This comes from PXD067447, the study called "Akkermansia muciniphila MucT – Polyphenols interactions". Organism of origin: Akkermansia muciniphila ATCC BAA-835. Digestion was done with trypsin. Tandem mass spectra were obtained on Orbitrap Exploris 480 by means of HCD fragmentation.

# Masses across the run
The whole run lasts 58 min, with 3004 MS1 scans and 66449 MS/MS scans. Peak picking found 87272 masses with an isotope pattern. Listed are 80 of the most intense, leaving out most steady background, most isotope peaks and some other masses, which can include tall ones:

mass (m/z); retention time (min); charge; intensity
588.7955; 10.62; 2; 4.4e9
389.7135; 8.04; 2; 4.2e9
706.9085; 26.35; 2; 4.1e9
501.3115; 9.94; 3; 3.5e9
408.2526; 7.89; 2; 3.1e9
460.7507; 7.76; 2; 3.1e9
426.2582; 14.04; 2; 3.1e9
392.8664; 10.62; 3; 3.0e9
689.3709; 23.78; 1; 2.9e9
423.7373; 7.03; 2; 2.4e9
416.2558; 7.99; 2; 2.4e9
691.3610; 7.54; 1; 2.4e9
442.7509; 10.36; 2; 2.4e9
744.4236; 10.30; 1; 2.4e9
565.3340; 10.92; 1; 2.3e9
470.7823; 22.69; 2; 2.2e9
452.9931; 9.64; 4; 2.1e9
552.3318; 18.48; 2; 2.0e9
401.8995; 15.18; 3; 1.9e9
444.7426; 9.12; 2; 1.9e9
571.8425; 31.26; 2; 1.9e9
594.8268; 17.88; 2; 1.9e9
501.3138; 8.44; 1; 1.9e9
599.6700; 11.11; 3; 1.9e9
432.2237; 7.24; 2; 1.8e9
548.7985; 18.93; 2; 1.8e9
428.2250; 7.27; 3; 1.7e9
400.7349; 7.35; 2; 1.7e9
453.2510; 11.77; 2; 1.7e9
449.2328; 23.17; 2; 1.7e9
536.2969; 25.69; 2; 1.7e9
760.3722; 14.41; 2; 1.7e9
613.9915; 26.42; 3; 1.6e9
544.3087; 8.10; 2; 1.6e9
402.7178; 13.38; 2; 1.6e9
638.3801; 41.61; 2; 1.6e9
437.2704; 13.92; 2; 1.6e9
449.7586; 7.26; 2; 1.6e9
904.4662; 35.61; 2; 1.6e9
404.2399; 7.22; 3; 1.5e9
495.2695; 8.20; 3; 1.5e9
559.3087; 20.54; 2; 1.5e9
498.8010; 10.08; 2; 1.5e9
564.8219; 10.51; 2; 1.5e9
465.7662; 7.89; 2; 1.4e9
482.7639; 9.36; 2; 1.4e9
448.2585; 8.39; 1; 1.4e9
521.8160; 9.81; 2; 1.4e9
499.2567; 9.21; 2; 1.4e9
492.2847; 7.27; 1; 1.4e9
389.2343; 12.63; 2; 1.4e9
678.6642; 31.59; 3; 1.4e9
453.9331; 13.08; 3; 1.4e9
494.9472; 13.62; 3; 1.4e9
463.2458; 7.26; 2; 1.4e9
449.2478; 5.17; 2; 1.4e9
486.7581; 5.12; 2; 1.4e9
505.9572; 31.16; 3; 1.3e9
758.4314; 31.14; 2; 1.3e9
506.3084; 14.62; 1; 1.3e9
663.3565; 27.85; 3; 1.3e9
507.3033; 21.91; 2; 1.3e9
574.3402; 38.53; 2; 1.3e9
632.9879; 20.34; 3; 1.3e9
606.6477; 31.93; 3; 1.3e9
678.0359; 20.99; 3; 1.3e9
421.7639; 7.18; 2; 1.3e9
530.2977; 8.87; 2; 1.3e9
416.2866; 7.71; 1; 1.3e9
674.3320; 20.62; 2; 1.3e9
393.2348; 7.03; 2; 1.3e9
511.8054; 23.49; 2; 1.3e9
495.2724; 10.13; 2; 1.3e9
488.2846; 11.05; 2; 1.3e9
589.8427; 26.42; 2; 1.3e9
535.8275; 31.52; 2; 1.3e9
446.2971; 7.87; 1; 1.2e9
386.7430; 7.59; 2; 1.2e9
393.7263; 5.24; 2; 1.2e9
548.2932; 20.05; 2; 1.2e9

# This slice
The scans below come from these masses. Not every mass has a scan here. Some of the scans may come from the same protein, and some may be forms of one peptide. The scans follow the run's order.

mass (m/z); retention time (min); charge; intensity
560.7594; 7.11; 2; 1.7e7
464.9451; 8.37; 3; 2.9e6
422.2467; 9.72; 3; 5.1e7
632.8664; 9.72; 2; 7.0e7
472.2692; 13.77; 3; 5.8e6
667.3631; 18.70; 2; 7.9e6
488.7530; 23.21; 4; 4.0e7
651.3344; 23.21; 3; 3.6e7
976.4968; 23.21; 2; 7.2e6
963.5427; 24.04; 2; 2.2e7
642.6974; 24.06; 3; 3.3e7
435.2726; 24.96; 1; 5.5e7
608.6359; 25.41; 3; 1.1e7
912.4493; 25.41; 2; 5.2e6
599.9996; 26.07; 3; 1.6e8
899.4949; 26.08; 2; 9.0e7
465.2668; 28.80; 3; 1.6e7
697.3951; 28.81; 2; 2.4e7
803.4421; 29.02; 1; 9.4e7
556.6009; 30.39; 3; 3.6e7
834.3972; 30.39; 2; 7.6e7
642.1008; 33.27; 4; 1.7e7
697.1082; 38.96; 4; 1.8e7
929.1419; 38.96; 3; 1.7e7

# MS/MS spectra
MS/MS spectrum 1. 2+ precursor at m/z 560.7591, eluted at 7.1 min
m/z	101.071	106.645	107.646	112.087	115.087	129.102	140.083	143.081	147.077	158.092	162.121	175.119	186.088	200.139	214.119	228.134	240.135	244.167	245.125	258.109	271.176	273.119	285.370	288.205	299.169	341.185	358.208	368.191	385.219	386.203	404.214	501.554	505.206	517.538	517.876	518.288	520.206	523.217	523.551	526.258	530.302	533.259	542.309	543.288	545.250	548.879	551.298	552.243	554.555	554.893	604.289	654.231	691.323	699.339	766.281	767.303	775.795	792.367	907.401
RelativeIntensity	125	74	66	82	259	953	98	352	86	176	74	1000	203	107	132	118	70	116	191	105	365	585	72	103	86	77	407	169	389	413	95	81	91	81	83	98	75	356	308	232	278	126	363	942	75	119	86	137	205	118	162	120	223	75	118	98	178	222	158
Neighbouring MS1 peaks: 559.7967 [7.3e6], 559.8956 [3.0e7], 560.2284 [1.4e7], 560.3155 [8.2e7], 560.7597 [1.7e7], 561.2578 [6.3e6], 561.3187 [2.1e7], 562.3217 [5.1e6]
Peptide call: AAADTSAEKEQ (0.99)
Matched peaks:
- y3-18, 386.203
- b2, 143.081
- a2, 115.087
- y6, 691.323
- y7, 792.367
- y5, 604.289
- y8, 907.401
- precursor-17^2+, 552.243
- b3, 214.119
- y4, 533.259
- Imm-Q, 101.071
- y2-18, 258.109
- y3, 404.214
- y1, 147.077

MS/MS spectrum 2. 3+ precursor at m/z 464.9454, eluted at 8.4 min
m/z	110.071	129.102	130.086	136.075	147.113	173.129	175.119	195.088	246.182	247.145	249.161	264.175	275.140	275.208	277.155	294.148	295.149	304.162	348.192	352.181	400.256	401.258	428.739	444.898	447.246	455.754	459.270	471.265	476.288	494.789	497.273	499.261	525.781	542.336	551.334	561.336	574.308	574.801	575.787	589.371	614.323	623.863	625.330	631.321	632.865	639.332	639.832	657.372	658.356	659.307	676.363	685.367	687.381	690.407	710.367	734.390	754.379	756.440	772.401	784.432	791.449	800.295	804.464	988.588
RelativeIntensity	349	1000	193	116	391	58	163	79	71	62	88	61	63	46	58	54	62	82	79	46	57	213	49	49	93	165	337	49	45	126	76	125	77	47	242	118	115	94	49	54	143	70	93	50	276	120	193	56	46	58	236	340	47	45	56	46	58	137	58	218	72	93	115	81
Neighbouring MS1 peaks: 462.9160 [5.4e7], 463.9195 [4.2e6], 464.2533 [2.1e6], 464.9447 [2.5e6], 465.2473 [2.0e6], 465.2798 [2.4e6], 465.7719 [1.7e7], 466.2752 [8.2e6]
Peptide call: KYLALKDGTQKK (0.99)
Matched peaks:
- y1-18, 129.102
- y1, 147.113
- y8^2+, 459.270
- y11^2+, 632.865
- y10^2+, 551.334
- y6, 676.363
- y1-17, 130.086
- y9^2+, 494.789
- y5, 561.336
- Imm-Y, 136.075
- y7, 804.464
- y9, 988.588
- int. YLA, 348.192
- b11^2+, 623.863
- b2-17, 275.140
- a2, 264.175
- b5, 589.371
- y10-18^2+, 542.336
- y2, 275.208
- y6-18, 658.356
- b4, 476.288

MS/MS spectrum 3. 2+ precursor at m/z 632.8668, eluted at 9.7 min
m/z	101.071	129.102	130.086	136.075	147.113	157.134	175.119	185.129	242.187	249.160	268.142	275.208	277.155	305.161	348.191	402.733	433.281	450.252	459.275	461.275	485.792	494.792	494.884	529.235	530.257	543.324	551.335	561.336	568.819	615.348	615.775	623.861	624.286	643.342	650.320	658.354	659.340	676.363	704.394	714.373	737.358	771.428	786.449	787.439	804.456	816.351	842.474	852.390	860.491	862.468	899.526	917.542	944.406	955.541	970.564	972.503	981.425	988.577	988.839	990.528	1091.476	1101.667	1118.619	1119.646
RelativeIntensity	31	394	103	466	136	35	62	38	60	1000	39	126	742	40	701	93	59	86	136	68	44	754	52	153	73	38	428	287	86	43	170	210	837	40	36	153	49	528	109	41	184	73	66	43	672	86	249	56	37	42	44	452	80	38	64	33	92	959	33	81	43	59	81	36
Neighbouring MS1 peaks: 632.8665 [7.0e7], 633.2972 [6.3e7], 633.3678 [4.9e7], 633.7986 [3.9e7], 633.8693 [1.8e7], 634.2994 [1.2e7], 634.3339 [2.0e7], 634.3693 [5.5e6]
Compared with scan 2, the neutral mass is about 128.10 Da lighter. Recurring here: that scan's y2, y5, y6, y7, y8^2+, y9, y9^2+ and y10^2+. Moved by the same mass: that scan's b4 to 348.191 (b3 here), b5 to 461.275 (b4 here).
Peptide call: YLALKDGTQKK (0.99)
Matched peaks:
- a2, 249.160
- y9, 988.577
- y9^2+, 494.792
- b2, 277.155
- b3, 348.191
- y7, 804.456
- y6, 676.363
- Imm-Y, 136.075
- y8, 917.542
- y10^2+, 551.335
- y1-18, 129.102
- y5, 561.336
- precursor-18^2+, 623.861
- y6-18, 658.354
- y1, 147.113
- y8^2+, 459.275
- y2, 275.208
- b6, 704.394
- y1-17, 130.086
- y7^2+, 402.733
- b10, 1118.619
- b9, 990.528
- b4, 461.275
- y7-18, 786.449
- y9-18, 970.564
- int. LK, 242.187
- a4, 433.281
- y10, 1101.667
- y6-17, 659.340
- y8-18, 899.526
- y9-18^2+, 485.792
- b8, 862.468
- int. LA, 185.129
- y5-18, 543.324
- int. LA-28, 157.134
- Imm-Q, 101.071
Probable co-eluting peptide: QREDSAEQFR/2 at m/z 633.30, with y1 175.119, b4 529.235, y6 737.358, b7 816.351, y7 852.390, b8 944.406, y8 981.425, b9 1091.476

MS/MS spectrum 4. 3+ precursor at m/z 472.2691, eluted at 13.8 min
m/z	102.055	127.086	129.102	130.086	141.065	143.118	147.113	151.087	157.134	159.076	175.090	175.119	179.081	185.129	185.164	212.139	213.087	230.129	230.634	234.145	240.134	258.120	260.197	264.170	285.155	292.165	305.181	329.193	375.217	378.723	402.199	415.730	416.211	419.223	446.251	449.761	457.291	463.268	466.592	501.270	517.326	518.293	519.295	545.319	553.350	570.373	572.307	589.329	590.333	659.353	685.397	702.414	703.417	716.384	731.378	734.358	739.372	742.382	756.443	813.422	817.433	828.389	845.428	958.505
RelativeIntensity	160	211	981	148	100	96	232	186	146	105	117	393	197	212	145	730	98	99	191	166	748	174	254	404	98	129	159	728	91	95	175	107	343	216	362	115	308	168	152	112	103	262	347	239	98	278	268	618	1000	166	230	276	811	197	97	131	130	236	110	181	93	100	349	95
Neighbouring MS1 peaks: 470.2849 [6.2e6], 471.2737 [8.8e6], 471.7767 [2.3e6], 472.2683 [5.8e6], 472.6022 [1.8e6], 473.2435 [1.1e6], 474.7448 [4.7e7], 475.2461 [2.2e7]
Peptide call: KRTADILDMVPR (0.90)
Matched peaks:
- y1, 175.119
- b4, 457.291
- b5, 572.307
- b6, 685.397
- precursor-17^3+, 466.592
- y8, 958.505

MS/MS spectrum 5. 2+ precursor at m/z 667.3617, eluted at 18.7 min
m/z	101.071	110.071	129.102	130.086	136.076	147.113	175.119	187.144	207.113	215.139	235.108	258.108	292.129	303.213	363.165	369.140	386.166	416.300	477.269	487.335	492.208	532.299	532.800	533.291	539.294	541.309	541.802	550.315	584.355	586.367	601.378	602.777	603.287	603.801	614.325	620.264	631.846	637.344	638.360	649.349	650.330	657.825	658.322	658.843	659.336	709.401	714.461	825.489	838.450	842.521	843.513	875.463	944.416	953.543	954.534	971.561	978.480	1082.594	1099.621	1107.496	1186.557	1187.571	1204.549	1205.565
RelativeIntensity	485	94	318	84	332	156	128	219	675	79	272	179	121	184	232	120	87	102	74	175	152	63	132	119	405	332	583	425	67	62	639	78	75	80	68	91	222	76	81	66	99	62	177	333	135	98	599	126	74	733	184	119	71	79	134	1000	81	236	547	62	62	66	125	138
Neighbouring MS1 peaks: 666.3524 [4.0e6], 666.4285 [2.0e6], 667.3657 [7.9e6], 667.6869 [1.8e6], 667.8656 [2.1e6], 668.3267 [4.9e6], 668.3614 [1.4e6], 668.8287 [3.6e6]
Peptide call: AYQEQINAIRK (0.99)
Matched peaks:
- y8, 971.561
- y7, 842.521
- a2, 207.113
- y5, 601.378
- y6, 714.461
- y9-17^2+, 541.802
- y9, 1099.621
- Imm-Q, 101.071
- y9^2+, 550.315
- Imm-Y, 136.076
- y9-18^2+, 541.309
- y1-18, 129.102
- b2, 235.108
- y9-17, 1082.594
- b3, 363.165
- y10^2+, 631.846
- y2, 303.213
- int. QE, 258.108
- y4, 487.335
- y1, 147.113
- b4, 492.208
- y8-17, 954.534
- y7-17, 825.489
- int. YQ, 292.129
- y3, 416.300
- b5, 620.264
- int. QEQ, 386.166
- y1-17, 130.086
- y8-18, 953.543
- y5-17, 584.355

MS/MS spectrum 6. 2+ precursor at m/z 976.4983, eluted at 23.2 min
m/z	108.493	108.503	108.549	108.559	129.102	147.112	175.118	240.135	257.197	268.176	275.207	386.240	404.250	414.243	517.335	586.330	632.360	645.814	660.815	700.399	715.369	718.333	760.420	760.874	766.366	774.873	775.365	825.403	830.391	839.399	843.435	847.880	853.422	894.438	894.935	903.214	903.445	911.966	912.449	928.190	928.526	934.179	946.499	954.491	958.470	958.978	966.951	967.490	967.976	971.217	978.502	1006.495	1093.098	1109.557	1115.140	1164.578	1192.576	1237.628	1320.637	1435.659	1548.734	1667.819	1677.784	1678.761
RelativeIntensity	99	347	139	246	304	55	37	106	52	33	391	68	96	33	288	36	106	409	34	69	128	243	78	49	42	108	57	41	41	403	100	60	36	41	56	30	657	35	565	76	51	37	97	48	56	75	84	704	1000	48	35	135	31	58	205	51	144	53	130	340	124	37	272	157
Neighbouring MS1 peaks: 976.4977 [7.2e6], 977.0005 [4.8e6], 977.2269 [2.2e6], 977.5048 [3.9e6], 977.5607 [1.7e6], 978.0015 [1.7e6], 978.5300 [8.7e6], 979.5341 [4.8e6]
Peptide call: KRETAEQYWQDLEKK (0.99)
Matched peaks:
- precursor-17^2+, 967.976
- precursor-18^2+, 967.490
- b14^2+, 903.445
- y14^2+, 912.449
- b13^2+, 839.399
- y2, 275.207
- b11, 1435.659
- y1-18, 129.102
- y4, 517.335
- b13, 1677.784
- b11^2+, 718.333
- b9, 1192.576
- b8, 1006.495
- b10, 1320.637
- b6, 715.369
- b12, 1548.734
- b12^2+, 774.873
- y5, 632.360
- b7, 843.435
- y7, 946.499
- y3, 404.250
- y6, 760.420
- y3-18, 386.240
- y8, 1109.557
- b14-17^2+, 894.935
- y1, 147.112
- y9, 1237.628
- y2-18, 257.197
- a9, 1164.578
- y12-18^2+, 760.874
- b12-17^2+, 766.366
- y13-18^2+, 825.403
- b14-18^2+, 894.438
- b13-18^2+, 830.391
- b5, 586.330
- a8, 978.502
- b10^2+, 660.815
- b2-17, 268.176
- b3, 414.243

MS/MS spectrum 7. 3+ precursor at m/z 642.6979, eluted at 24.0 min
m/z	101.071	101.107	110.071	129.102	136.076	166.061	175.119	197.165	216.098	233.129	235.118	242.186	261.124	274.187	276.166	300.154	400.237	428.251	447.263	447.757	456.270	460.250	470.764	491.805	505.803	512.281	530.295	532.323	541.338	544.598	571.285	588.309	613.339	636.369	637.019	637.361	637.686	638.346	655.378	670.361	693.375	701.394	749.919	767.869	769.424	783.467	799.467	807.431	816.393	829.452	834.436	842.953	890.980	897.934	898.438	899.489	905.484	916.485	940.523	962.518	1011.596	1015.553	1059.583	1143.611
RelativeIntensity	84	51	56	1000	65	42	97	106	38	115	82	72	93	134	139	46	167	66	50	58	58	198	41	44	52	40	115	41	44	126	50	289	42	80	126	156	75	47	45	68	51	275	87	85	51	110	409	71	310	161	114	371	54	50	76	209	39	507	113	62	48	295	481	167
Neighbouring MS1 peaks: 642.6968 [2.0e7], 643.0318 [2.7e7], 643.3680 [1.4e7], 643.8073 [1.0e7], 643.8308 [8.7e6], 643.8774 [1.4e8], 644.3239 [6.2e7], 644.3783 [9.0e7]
Peptide call: KIADLNKQVSQLQGEVR (0.99)
Matched peaks:
- y8, 916.485
- y15^2+, 842.953
- y9, 1015.553
- y5, 588.309
- y6, 701.394
- y16^2+, 899.489
- y4, 460.250
- y10, 1143.611
- y7, 829.452
- b6-18, 637.361
- y2, 274.187
- precursor-17^3+, 637.019
- y15-17^2+, 834.436
- b7, 783.467
- y1, 175.119
- y13^2+, 749.919
- Imm-Q, 101.071
- b2, 242.186
- y14^2+, 807.431
- b4, 428.251
- b8-17^2+, 447.757
- b8^2+, 456.270
- y16-17^2+, 890.980
- b9^2+, 505.803
- y12^2+, 693.375
- a1, 101.107
- y5-17, 571.285
- b8-18^2+, 447.263
- b6-17, 638.346
- int. IAD, 300.154
- b6, 655.378
- b5, 541.338
- int. SQ, 216.098

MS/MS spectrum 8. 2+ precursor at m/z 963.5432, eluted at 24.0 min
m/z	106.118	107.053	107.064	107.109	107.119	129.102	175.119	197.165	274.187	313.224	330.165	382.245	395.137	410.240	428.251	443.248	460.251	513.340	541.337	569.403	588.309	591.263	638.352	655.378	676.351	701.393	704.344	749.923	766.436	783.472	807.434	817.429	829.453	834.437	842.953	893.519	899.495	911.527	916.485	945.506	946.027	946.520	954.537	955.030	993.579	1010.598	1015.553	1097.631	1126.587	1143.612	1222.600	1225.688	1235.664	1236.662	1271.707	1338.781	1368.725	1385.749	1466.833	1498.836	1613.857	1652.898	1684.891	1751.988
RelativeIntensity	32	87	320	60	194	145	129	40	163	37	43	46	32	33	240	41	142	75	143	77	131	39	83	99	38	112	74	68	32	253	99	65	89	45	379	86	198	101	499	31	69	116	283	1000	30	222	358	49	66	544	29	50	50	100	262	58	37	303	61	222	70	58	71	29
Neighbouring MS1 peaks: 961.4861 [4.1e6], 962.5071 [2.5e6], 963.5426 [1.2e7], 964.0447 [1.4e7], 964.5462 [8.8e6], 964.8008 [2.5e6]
The same neutral mass as scan 7, at another charge and at about the same time. Shared peaks include scan 7's y7, y8, y9, y10, y13^2+, y14^2+, y15^2+ and y16^2+.
Peptide call: KIADLNKQVSQLQGEVR (0.99)
Matched peaks:
- precursor-17^2+, 955.030
- y10, 1143.612
- y8, 916.485
- y15^2+, 842.953
- y9, 1015.553
- y12, 1385.749
- precursor-18^2+, 954.537
- y11, 1271.707
- b7, 783.472
- b4, 428.251
- b9, 1010.598
- y13, 1498.836
- y16^2+, 899.495
- y2, 274.187
- b5, 541.337
- y4, 460.251
- y5, 588.309
- y1, 175.119
- y6, 701.393
- b8, 911.527
- b6, 655.378
- y14^2+, 807.434
- y7, 829.453
- b8-18, 893.519
- b6-17, 638.352
- a5, 513.340
- y15, 1684.891
- y14, 1613.857
- y13^2+, 749.923
- y10-17, 1126.587
- b13, 1466.833
- b15, 1652.898
- b12, 1338.781
- b11, 1225.688
- b10, 1097.631
- y15-17^2+, 834.437
- b3, 313.224
- y12-17, 1368.725
- b4-18, 410.240
- b9-17, 993.579

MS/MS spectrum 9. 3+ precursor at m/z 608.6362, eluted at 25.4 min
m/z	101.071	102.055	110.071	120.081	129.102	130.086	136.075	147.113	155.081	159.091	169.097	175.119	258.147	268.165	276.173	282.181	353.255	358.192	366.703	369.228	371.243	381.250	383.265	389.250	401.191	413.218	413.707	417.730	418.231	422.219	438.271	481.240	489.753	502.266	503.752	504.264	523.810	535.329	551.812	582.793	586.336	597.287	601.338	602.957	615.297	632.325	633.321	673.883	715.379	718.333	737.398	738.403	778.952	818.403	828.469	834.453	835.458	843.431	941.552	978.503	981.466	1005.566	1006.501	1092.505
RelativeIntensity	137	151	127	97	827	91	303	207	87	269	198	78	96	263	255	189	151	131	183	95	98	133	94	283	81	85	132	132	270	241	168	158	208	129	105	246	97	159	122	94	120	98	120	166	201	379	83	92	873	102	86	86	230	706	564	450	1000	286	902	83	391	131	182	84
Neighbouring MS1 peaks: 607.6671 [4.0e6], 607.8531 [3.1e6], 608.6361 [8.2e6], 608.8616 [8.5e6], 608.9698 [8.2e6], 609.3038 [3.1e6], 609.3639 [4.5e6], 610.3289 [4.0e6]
Against scan 6, this peptide measures about 128.10 Da lighter. Shared peaks include scan 6's b5, b6, b7, b8, b11^2+ and y1. Shifted by that mass: that scan's y5 to 504.264 (y4 here), y6 to 632.325 (y5 here), y7 to 818.403 (y6 here), y8 to 981.466 (y7 here).
Peptide call: KRETAEQYWQDLEK (0.99)
Matched peaks:
- b6, 715.379
- y1-18, 129.102
- y6, 818.403
- y7, 981.466
- y5, 632.325
- Imm-Y, 136.075
- b7, 843.431
- Imm-W, 159.091
- y4, 504.264
- b7^2+, 422.219
- y1, 147.113
- y5-17, 615.297
- b8, 1006.501
- precursor-17^3+, 602.957
- Imm-E, 102.055
- Imm-Q, 101.071
- b7-17^2+, 413.707
- b6^2+, 358.192
- b5, 586.336
- b8^2+, 503.752
- b11^2+, 718.333
- b4^2+, 258.147
- y1-17, 130.086
- b7-18^2+, 413.218
- y8-17, 1092.505
- a8, 978.503
- y6-17^2+, 401.191
Probable co-eluting peptide: IPAVPPVCPPPK/2 at m/z 607.85, with b3 282.181, b4 381.250, y4 438.271, y7 737.398, y8 834.453

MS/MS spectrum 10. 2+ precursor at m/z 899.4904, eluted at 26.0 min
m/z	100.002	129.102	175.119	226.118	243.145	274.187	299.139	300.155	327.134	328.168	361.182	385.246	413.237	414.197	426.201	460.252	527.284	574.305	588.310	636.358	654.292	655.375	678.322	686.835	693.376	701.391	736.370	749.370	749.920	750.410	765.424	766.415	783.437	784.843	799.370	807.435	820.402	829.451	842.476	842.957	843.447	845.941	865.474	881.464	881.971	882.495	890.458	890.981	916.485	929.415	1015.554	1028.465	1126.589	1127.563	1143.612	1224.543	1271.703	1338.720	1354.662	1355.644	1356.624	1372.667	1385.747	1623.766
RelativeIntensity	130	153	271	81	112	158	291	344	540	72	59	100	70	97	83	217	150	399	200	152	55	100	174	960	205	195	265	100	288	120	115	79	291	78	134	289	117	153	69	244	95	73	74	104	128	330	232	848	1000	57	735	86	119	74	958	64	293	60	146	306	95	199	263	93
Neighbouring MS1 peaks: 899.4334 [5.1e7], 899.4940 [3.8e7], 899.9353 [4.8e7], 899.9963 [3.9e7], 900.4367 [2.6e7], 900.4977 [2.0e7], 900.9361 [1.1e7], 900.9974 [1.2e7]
Compared with scan 8, the neutral mass is about 128.11 Da lighter. Recurring here: scan 8's y8, y9, y10, y11, y12, y13^2+, y14^2+ and y15^2+. Moved by the same mass: scan 8's b5 to 413.237 (b4 here), b6 to 527.284 (b5 here), b7 to 655.375 (b6 here), b8 to 783.437 (b7 here), b9 to 882.495 (b8 here).
Peptide call: IADLNKQVSQLQGEVR (0.90)
Matched peaks:
- y8, 916.485
- y10, 1143.612
- precursor-17^2+, 890.981
- y9, 1015.554
- b3, 300.155
- b8, 882.495
- y11, 1271.703
- b7, 783.437
- y14^2+, 807.435
- y13^2+, 749.920
- y1, 175.119
- y12, 1385.747
- y15^2+, 842.957
- y4, 460.252
- y12^2+, 693.376
- y5, 588.310
- y6, 701.391
- y2, 274.187
- y7, 829.451
- y11^2+, 636.358
- b5, 527.284
- y10-17, 1126.589
- b7-18, 765.424
- int. NK, 243.145
- a4, 385.246
- b6, 655.375
- int. ADLN, 414.197
- b7-17, 766.415
- b8-17, 865.474
- b4, 413.237

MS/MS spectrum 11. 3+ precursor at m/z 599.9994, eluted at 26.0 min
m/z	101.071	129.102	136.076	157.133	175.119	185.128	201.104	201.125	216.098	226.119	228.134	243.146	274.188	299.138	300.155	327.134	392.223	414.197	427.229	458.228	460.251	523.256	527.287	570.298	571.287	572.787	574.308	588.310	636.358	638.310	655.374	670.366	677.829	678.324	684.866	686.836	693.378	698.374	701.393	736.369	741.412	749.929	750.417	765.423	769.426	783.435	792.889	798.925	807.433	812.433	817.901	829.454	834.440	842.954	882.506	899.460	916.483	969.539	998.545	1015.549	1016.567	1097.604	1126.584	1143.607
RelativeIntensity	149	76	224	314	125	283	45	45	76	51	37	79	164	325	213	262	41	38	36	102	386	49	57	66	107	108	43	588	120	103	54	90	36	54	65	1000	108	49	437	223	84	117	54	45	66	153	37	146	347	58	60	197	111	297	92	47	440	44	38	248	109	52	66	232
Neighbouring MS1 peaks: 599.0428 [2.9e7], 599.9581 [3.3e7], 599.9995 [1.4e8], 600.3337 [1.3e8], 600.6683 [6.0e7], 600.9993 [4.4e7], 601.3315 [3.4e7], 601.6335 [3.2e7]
Same neutral mass as scan 10, at another charge and at about the same time. The peaks in common include that scan's y8, y9, y10, y11^2+, y12^2+, y13^2+, y14^2+ and y15^2+.
Peptide call: IADLNKQVSQLQGEVR (0.99)
Matched peaks:
- y5, 588.310
- y8, 916.483
- y6, 701.393
- y4, 460.251
- y14^2+, 807.433
- a2, 157.133
- y15^2+, 842.954
- b2, 185.128
- y9, 1015.549
- y10, 1143.607
- b3, 300.155
- y7, 829.454
- y2, 274.188
- b7, 783.435
- Imm-Q, 101.071
- y14-17^2+, 798.925
- y1, 175.119
- y11^2+, 636.358
- y13^2+, 749.929
- y15-17^2+, 834.440
- y12^2+, 693.378
- y5-17, 571.287
- b8, 882.506
- y13-17^2+, 741.412
- int. NK, 243.146
- int. SQ, 216.098
- y10-17, 1126.584
- y5-18, 570.298
- y12-17^2+, 684.866
- b15^2+, 812.433
- b5, 527.287
- b6, 655.374
- b10, 1097.604
- b13^2+, 698.374
- y8-17, 899.460
- b7-18, 765.423
- b9, 969.539
- b7^2+, 392.223
- int. ADLN, 414.197
- int. LN, 228.134
- int. QLQG, 427.229

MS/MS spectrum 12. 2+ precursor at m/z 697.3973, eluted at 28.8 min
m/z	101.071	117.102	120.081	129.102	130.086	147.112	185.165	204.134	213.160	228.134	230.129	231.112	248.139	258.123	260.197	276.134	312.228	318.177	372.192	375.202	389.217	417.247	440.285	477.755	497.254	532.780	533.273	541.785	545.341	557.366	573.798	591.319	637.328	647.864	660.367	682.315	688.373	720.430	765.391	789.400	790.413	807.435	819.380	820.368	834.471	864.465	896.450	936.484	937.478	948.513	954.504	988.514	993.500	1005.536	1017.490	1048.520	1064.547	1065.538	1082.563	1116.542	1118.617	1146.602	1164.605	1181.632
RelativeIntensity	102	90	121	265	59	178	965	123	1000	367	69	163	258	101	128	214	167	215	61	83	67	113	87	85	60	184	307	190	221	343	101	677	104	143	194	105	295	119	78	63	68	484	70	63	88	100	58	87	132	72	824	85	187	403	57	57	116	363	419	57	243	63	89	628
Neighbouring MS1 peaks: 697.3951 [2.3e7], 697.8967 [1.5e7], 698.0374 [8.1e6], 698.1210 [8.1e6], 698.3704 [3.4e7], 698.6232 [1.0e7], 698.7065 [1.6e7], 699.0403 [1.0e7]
Peptide call: VIVQFFDKVNGK (0.99)
Matched peaks:
- b2, 213.160
- a2, 185.165
- y8, 954.504
- y10^2+, 591.319
- y10, 1181.632
- y7, 807.435
- y9, 1082.563
- int. VQ, 228.134
- y9-17, 1065.538
- y9-17^2+, 533.273
- y1-18, 129.102
- int. QF-28, 248.139
- y5, 545.341
- y3, 318.177
- int. QF, 276.134
- y6, 660.367
- y9^2+, 541.785
- y9-18^2+, 532.780
- y1, 147.112
- b3, 312.228
- y11^2+, 647.864
- y8-17, 937.478
- y2, 204.134
- Imm-F, 120.081
- y9-18, 1064.547
- y4, 417.247
- Imm-Q, 101.071
- y10-17, 1164.605
- b4, 440.285
- y8-18, 936.484
- y8^2+, 477.755
- int. VQF, 375.202
- y7-17, 790.413
- y1-17, 130.086

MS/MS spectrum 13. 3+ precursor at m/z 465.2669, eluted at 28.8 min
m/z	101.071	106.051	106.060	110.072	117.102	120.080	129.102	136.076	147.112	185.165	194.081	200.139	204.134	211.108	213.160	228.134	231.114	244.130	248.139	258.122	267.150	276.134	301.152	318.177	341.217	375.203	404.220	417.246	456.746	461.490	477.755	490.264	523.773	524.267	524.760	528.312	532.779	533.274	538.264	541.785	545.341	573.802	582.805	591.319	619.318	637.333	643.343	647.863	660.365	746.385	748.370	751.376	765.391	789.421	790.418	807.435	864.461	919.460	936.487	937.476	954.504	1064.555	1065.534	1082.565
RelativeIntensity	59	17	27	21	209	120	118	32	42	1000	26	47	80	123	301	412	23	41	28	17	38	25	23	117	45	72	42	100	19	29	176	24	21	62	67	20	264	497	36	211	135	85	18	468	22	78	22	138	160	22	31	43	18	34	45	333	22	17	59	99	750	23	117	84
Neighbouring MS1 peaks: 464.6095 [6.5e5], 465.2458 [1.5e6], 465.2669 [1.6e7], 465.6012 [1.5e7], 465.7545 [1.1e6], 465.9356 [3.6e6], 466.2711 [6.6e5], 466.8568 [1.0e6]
Same neutral mass as scan 12, in a different charge state and at about the same time. Shared peaks include scan 12's y6, y7, y8, y8^2+, y9, y9^2+, y10^2+ and y11^2+.
Peptide call: VIVQFFDKVNGK (0.99)
Matched peaks:
- a2, 185.165
- y8, 954.504
- y9-17^2+, 533.274
- y10^2+, 591.319
- int. VQ, 228.134
- y7, 807.435
- b2, 213.160
- y9-18^2+, 532.779
- y9^2+, 541.785
- y8^2+, 477.755
- y6, 660.365
- y11^2+, 647.863
- y5, 545.341
- Imm-F, 120.080
- y1-18, 129.102
- y3, 318.177
- y9-17, 1065.534
- y4, 417.246
- y8-17, 937.476
- y9, 1082.565
- y2, 204.134
- int. VQF, 375.203
- Imm-Q, 101.071
- y8-18, 936.487
- int. VQ-28, 200.139
- int. IVQ, 341.217
- y1, 147.112
- y7^2+, 404.220
- int. DK, 244.130
- int. FFDK, 538.264
- y7-18, 789.421
- int. QF-28, 248.139
- int. QF, 276.134
- int. FDKV, 490.264
- y9-18, 1064.555
- y3-17, 301.152
- y6-17, 643.343
- y5-17, 528.312
- y10-17^2+, 582.805

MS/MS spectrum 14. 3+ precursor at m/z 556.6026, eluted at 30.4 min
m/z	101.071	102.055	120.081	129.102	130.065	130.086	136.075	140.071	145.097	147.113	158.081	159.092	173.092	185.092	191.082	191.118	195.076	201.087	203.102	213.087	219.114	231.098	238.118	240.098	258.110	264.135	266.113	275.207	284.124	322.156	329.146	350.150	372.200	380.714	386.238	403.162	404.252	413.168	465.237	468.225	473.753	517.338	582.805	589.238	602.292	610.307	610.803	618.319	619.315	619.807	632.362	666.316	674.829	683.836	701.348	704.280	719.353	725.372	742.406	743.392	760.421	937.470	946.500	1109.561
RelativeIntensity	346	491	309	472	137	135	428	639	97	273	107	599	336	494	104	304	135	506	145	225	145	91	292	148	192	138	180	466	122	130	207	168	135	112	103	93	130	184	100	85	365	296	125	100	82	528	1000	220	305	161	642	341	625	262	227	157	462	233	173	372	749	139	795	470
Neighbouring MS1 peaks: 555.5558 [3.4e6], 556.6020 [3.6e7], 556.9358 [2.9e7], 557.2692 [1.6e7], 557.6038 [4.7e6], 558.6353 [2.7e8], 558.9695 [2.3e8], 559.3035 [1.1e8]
Compared with scan 6, this peptide measures about 284.20 Da lighter. Recurring here: that scan's y1, y2, y3, y4, y5, y6, y7 and y8.
Peptide call: ETAEQYWQDLEKK (0.99)
Matched peaks:
- y9-17^2+, 610.803
- y7, 946.500
- y6, 760.421
- y5, 632.362
- y10-18^2+, 674.829
- Imm-W, 159.092
- y9-18^2+, 610.307
- int. AE, 201.087
- a1, 102.055
- y1-18, 129.102
- y8, 1109.561
- y2, 275.207
- y11^2+, 719.353
- Imm-Y, 136.075
- y6-17, 743.392
- y7^2+, 473.753
- Imm-Q, 101.071
- int. TA, 173.092
- y9^2+, 619.315
- y4, 517.338
- y1, 147.113
- y10^2+, 683.836
- b2-18, 213.087
- int. AEQ, 329.146
- int. EQ, 258.110
- b4-18, 413.168
- y6-18, 742.406
- int. YW, 350.150
- int. EQ-18, 240.098
- a2, 203.102
- y1-17, 130.086
- y6-17^2+, 372.200
- int. YW-28, 322.156
- y3, 404.252
- b3-18, 284.124
- y6^2+, 380.714
- y3-18, 386.238
- y7-17^2+, 465.237
- int. TA-28, 145.097
- b2, 231.098

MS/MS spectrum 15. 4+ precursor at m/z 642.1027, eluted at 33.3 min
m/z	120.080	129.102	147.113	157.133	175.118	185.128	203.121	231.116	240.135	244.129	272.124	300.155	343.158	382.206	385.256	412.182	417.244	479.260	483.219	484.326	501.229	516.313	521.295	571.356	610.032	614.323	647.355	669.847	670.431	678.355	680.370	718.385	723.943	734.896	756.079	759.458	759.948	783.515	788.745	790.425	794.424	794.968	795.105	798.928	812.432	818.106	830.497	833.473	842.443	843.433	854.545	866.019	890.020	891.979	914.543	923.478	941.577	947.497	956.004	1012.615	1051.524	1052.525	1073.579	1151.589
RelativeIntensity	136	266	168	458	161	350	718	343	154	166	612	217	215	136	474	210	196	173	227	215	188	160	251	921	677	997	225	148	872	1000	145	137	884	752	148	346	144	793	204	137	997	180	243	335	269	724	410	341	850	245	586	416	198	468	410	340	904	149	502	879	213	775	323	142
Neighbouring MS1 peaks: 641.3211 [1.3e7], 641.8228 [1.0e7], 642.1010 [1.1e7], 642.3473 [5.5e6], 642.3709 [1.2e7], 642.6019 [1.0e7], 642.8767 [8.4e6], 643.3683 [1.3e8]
Against scan 11, the neutral mass is about 767.41 Da heavier. The peaks in common include scan 11's b2, b3, b15^2+ and y1.
Peptide call: IADLNKQVSQLQGEVREVASQPR (0.99)
Matched peaks:
- y12^2+, 678.355
- y21^3+, 794.424
- y11^2+, 614.323
- y15^2+, 842.443
- y13^2+, 734.896
- y22^3+, 818.106
- y17^2+, 956.004
- y16^2+, 891.979
- a2, 157.133
- b2, 185.128
- y14^2+, 798.928
- b15^2+, 812.432
- y9^2+, 521.295
- b3, 300.155
- y1, 175.118
- y17-17^2+, 947.497
- y12-17^2+, 669.847
- y20^3+, 756.079
- y18^3+, 680.370
- y19^3+, 718.385
Probable co-eluting peptide: DGVASALVSVPLR/2 at m/z 642.37, with b3 272.124, b4 343.158, y3 385.256, y4 484.326, b6 501.229, y5 571.356, y8 854.545, y9 941.577, y10 1012.615

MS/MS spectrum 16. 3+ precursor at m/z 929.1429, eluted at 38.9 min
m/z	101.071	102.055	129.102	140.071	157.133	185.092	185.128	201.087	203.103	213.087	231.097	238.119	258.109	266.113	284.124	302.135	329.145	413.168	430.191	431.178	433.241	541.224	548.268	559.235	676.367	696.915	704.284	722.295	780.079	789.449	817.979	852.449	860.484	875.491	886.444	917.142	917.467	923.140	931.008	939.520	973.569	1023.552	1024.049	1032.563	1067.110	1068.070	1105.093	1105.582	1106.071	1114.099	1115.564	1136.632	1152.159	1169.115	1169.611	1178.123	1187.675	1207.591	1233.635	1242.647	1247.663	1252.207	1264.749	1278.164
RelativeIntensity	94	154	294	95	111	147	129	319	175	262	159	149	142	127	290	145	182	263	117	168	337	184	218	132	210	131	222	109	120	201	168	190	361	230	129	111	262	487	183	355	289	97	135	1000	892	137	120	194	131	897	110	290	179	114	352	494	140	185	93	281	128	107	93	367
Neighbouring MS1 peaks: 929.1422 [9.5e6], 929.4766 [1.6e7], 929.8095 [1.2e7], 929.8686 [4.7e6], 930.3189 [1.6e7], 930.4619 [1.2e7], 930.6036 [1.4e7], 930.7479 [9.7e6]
Compared with scan 14, the neutral mass is about 1117.62 Da heavier. Shared peaks include that scan's b2. Shifted by that mass, divided by the ion's charge: scan 14's y6^2+ to 939.520 (y16^2+ here), y7^2+ to 1032.563 (y17^2+ here), y9^2+ to 1178.123 (y19^2+ here), y10^2+ to 1242.647 (y20^2+ here), y11^2+ to 1278.164 (y21^2+ here).
Peptide call: ETAEQYWQDLEKKYLALKDGTQK (0.99)
Matched peaks:
- y17^2+, 1032.563
- y18^2+, 1114.099
- y19^2+, 1178.123
- precursor-18^3+, 923.140
- y21^2+, 1278.164
- y8, 860.484
- y16^2+, 939.520
- y19-17^2+, 1169.611
- y4, 433.241
- int. AE, 201.087
- y1-18, 129.102
- y10, 1136.632
- b3-18, 284.124
- y9, 973.569
- y20^2+, 1242.647
- b4-18, 413.168
- b2-18, 213.087
- y15^2+, 875.491
- b6-18, 704.284
- y5, 548.268
- y6, 676.367
- y7, 789.449
- y18-17^2+, 1105.582
- y21^3+, 852.449
- b5-18, 541.224
- y16-17^2+, 931.008
- int. AEQ, 329.145
- a2, 203.103
- b4, 431.178
- y14^2+, 817.979
- b2, 231.097
- a1, 102.055
- b3, 302.135
- int. EQ, 258.109
- y17-17^2+, 1024.049
- b5, 559.235
- y12^2+, 696.915
- int. LA, 185.128
- y18-18^2+, 1105.093
- int. TAEQ, 430.191
- y19-18^2+, 1169.115
- int. LA-28, 157.133
- b6, 722.295
- y17-18^2+, 1023.552
- Imm-Q, 101.071
- y20-18^2+, 1233.635

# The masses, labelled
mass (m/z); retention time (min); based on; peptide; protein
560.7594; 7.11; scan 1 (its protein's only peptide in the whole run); AAADTSAEKEQ; SNARE associated Golgi protein (B2UP92) (rests on one peptide)
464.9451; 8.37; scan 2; KYLALKDGTQKK; Uncharacterized protein (B2UKX5)
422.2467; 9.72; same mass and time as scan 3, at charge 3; YLALKDGTQKK; Uncharacterized protein (B2UKX5)
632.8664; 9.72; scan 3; YLALKDGTQKK; Uncharacterized protein (B2UKX5)
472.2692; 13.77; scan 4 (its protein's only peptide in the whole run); KRTADILDMVPR; Glycosyl transferase family 2 (A0AAP8NJZ1) (rests on one peptide)
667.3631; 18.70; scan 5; AYQEQINAIRK; Uncharacterized protein (B2UKX5)
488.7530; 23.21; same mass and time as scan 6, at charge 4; KRETAEQYWQDLEKK; Uncharacterized protein (B2UKX5)
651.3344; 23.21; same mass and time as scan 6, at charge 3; KRETAEQYWQDLEKK; Uncharacterized protein (B2UKX5)
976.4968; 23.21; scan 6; KRETAEQYWQDLEKK; Uncharacterized protein (B2UKX5)
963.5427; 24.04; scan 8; KIADLNKQVSQLQGEVR; Uncharacterized protein (B2UKX5)
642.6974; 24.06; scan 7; KIADLNKQVSQLQGEVR; Uncharacterized protein (B2UKX5)
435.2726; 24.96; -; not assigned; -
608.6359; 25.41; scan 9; KRETAEQYWQDLEK; Uncharacterized protein (B2UKX5)
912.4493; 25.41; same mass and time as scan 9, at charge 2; KRETAEQYWQDLEK; Uncharacterized protein (B2UKX5)
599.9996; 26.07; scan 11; IADLNKQVSQLQGEVR; Uncharacterized protein (B2UKX5)
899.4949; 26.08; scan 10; IADLNKQVSQLQGEVR; Uncharacterized protein (B2UKX5)
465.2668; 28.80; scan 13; VIVQFFDKVNGK; Uncharacterized protein (B2UMP9)
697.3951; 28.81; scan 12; VIVQFFDKVNGK; Uncharacterized protein (B2UMP9)
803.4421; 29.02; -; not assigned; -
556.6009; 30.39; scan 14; ETAEQYWQDLEKK; Uncharacterized protein (B2UKX5)
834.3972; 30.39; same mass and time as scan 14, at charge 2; ETAEQYWQDLEKK; Uncharacterized protein (B2UKX5)
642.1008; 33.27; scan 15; IADLNKQVSQLQGEVREVASQPR; Uncharacterized protein (B2UKX5)
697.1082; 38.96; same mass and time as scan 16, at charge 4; ETAEQYWQDLEKKYLALKDGTQK; Uncharacterized protein (B2UKX5)
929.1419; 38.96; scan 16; ETAEQYWQDLEKKYLALKDGTQK; Uncharacterized protein (B2UKX5)

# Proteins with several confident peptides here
- Scans 2, 3, 5, 6, 7, 8, 9, 10, 11, 14, 15 and 16: 10 peptides of Uncharacterized protein (Amuc_1426, B2UKX5). These scans cover residues 170-229 of its 277 residues.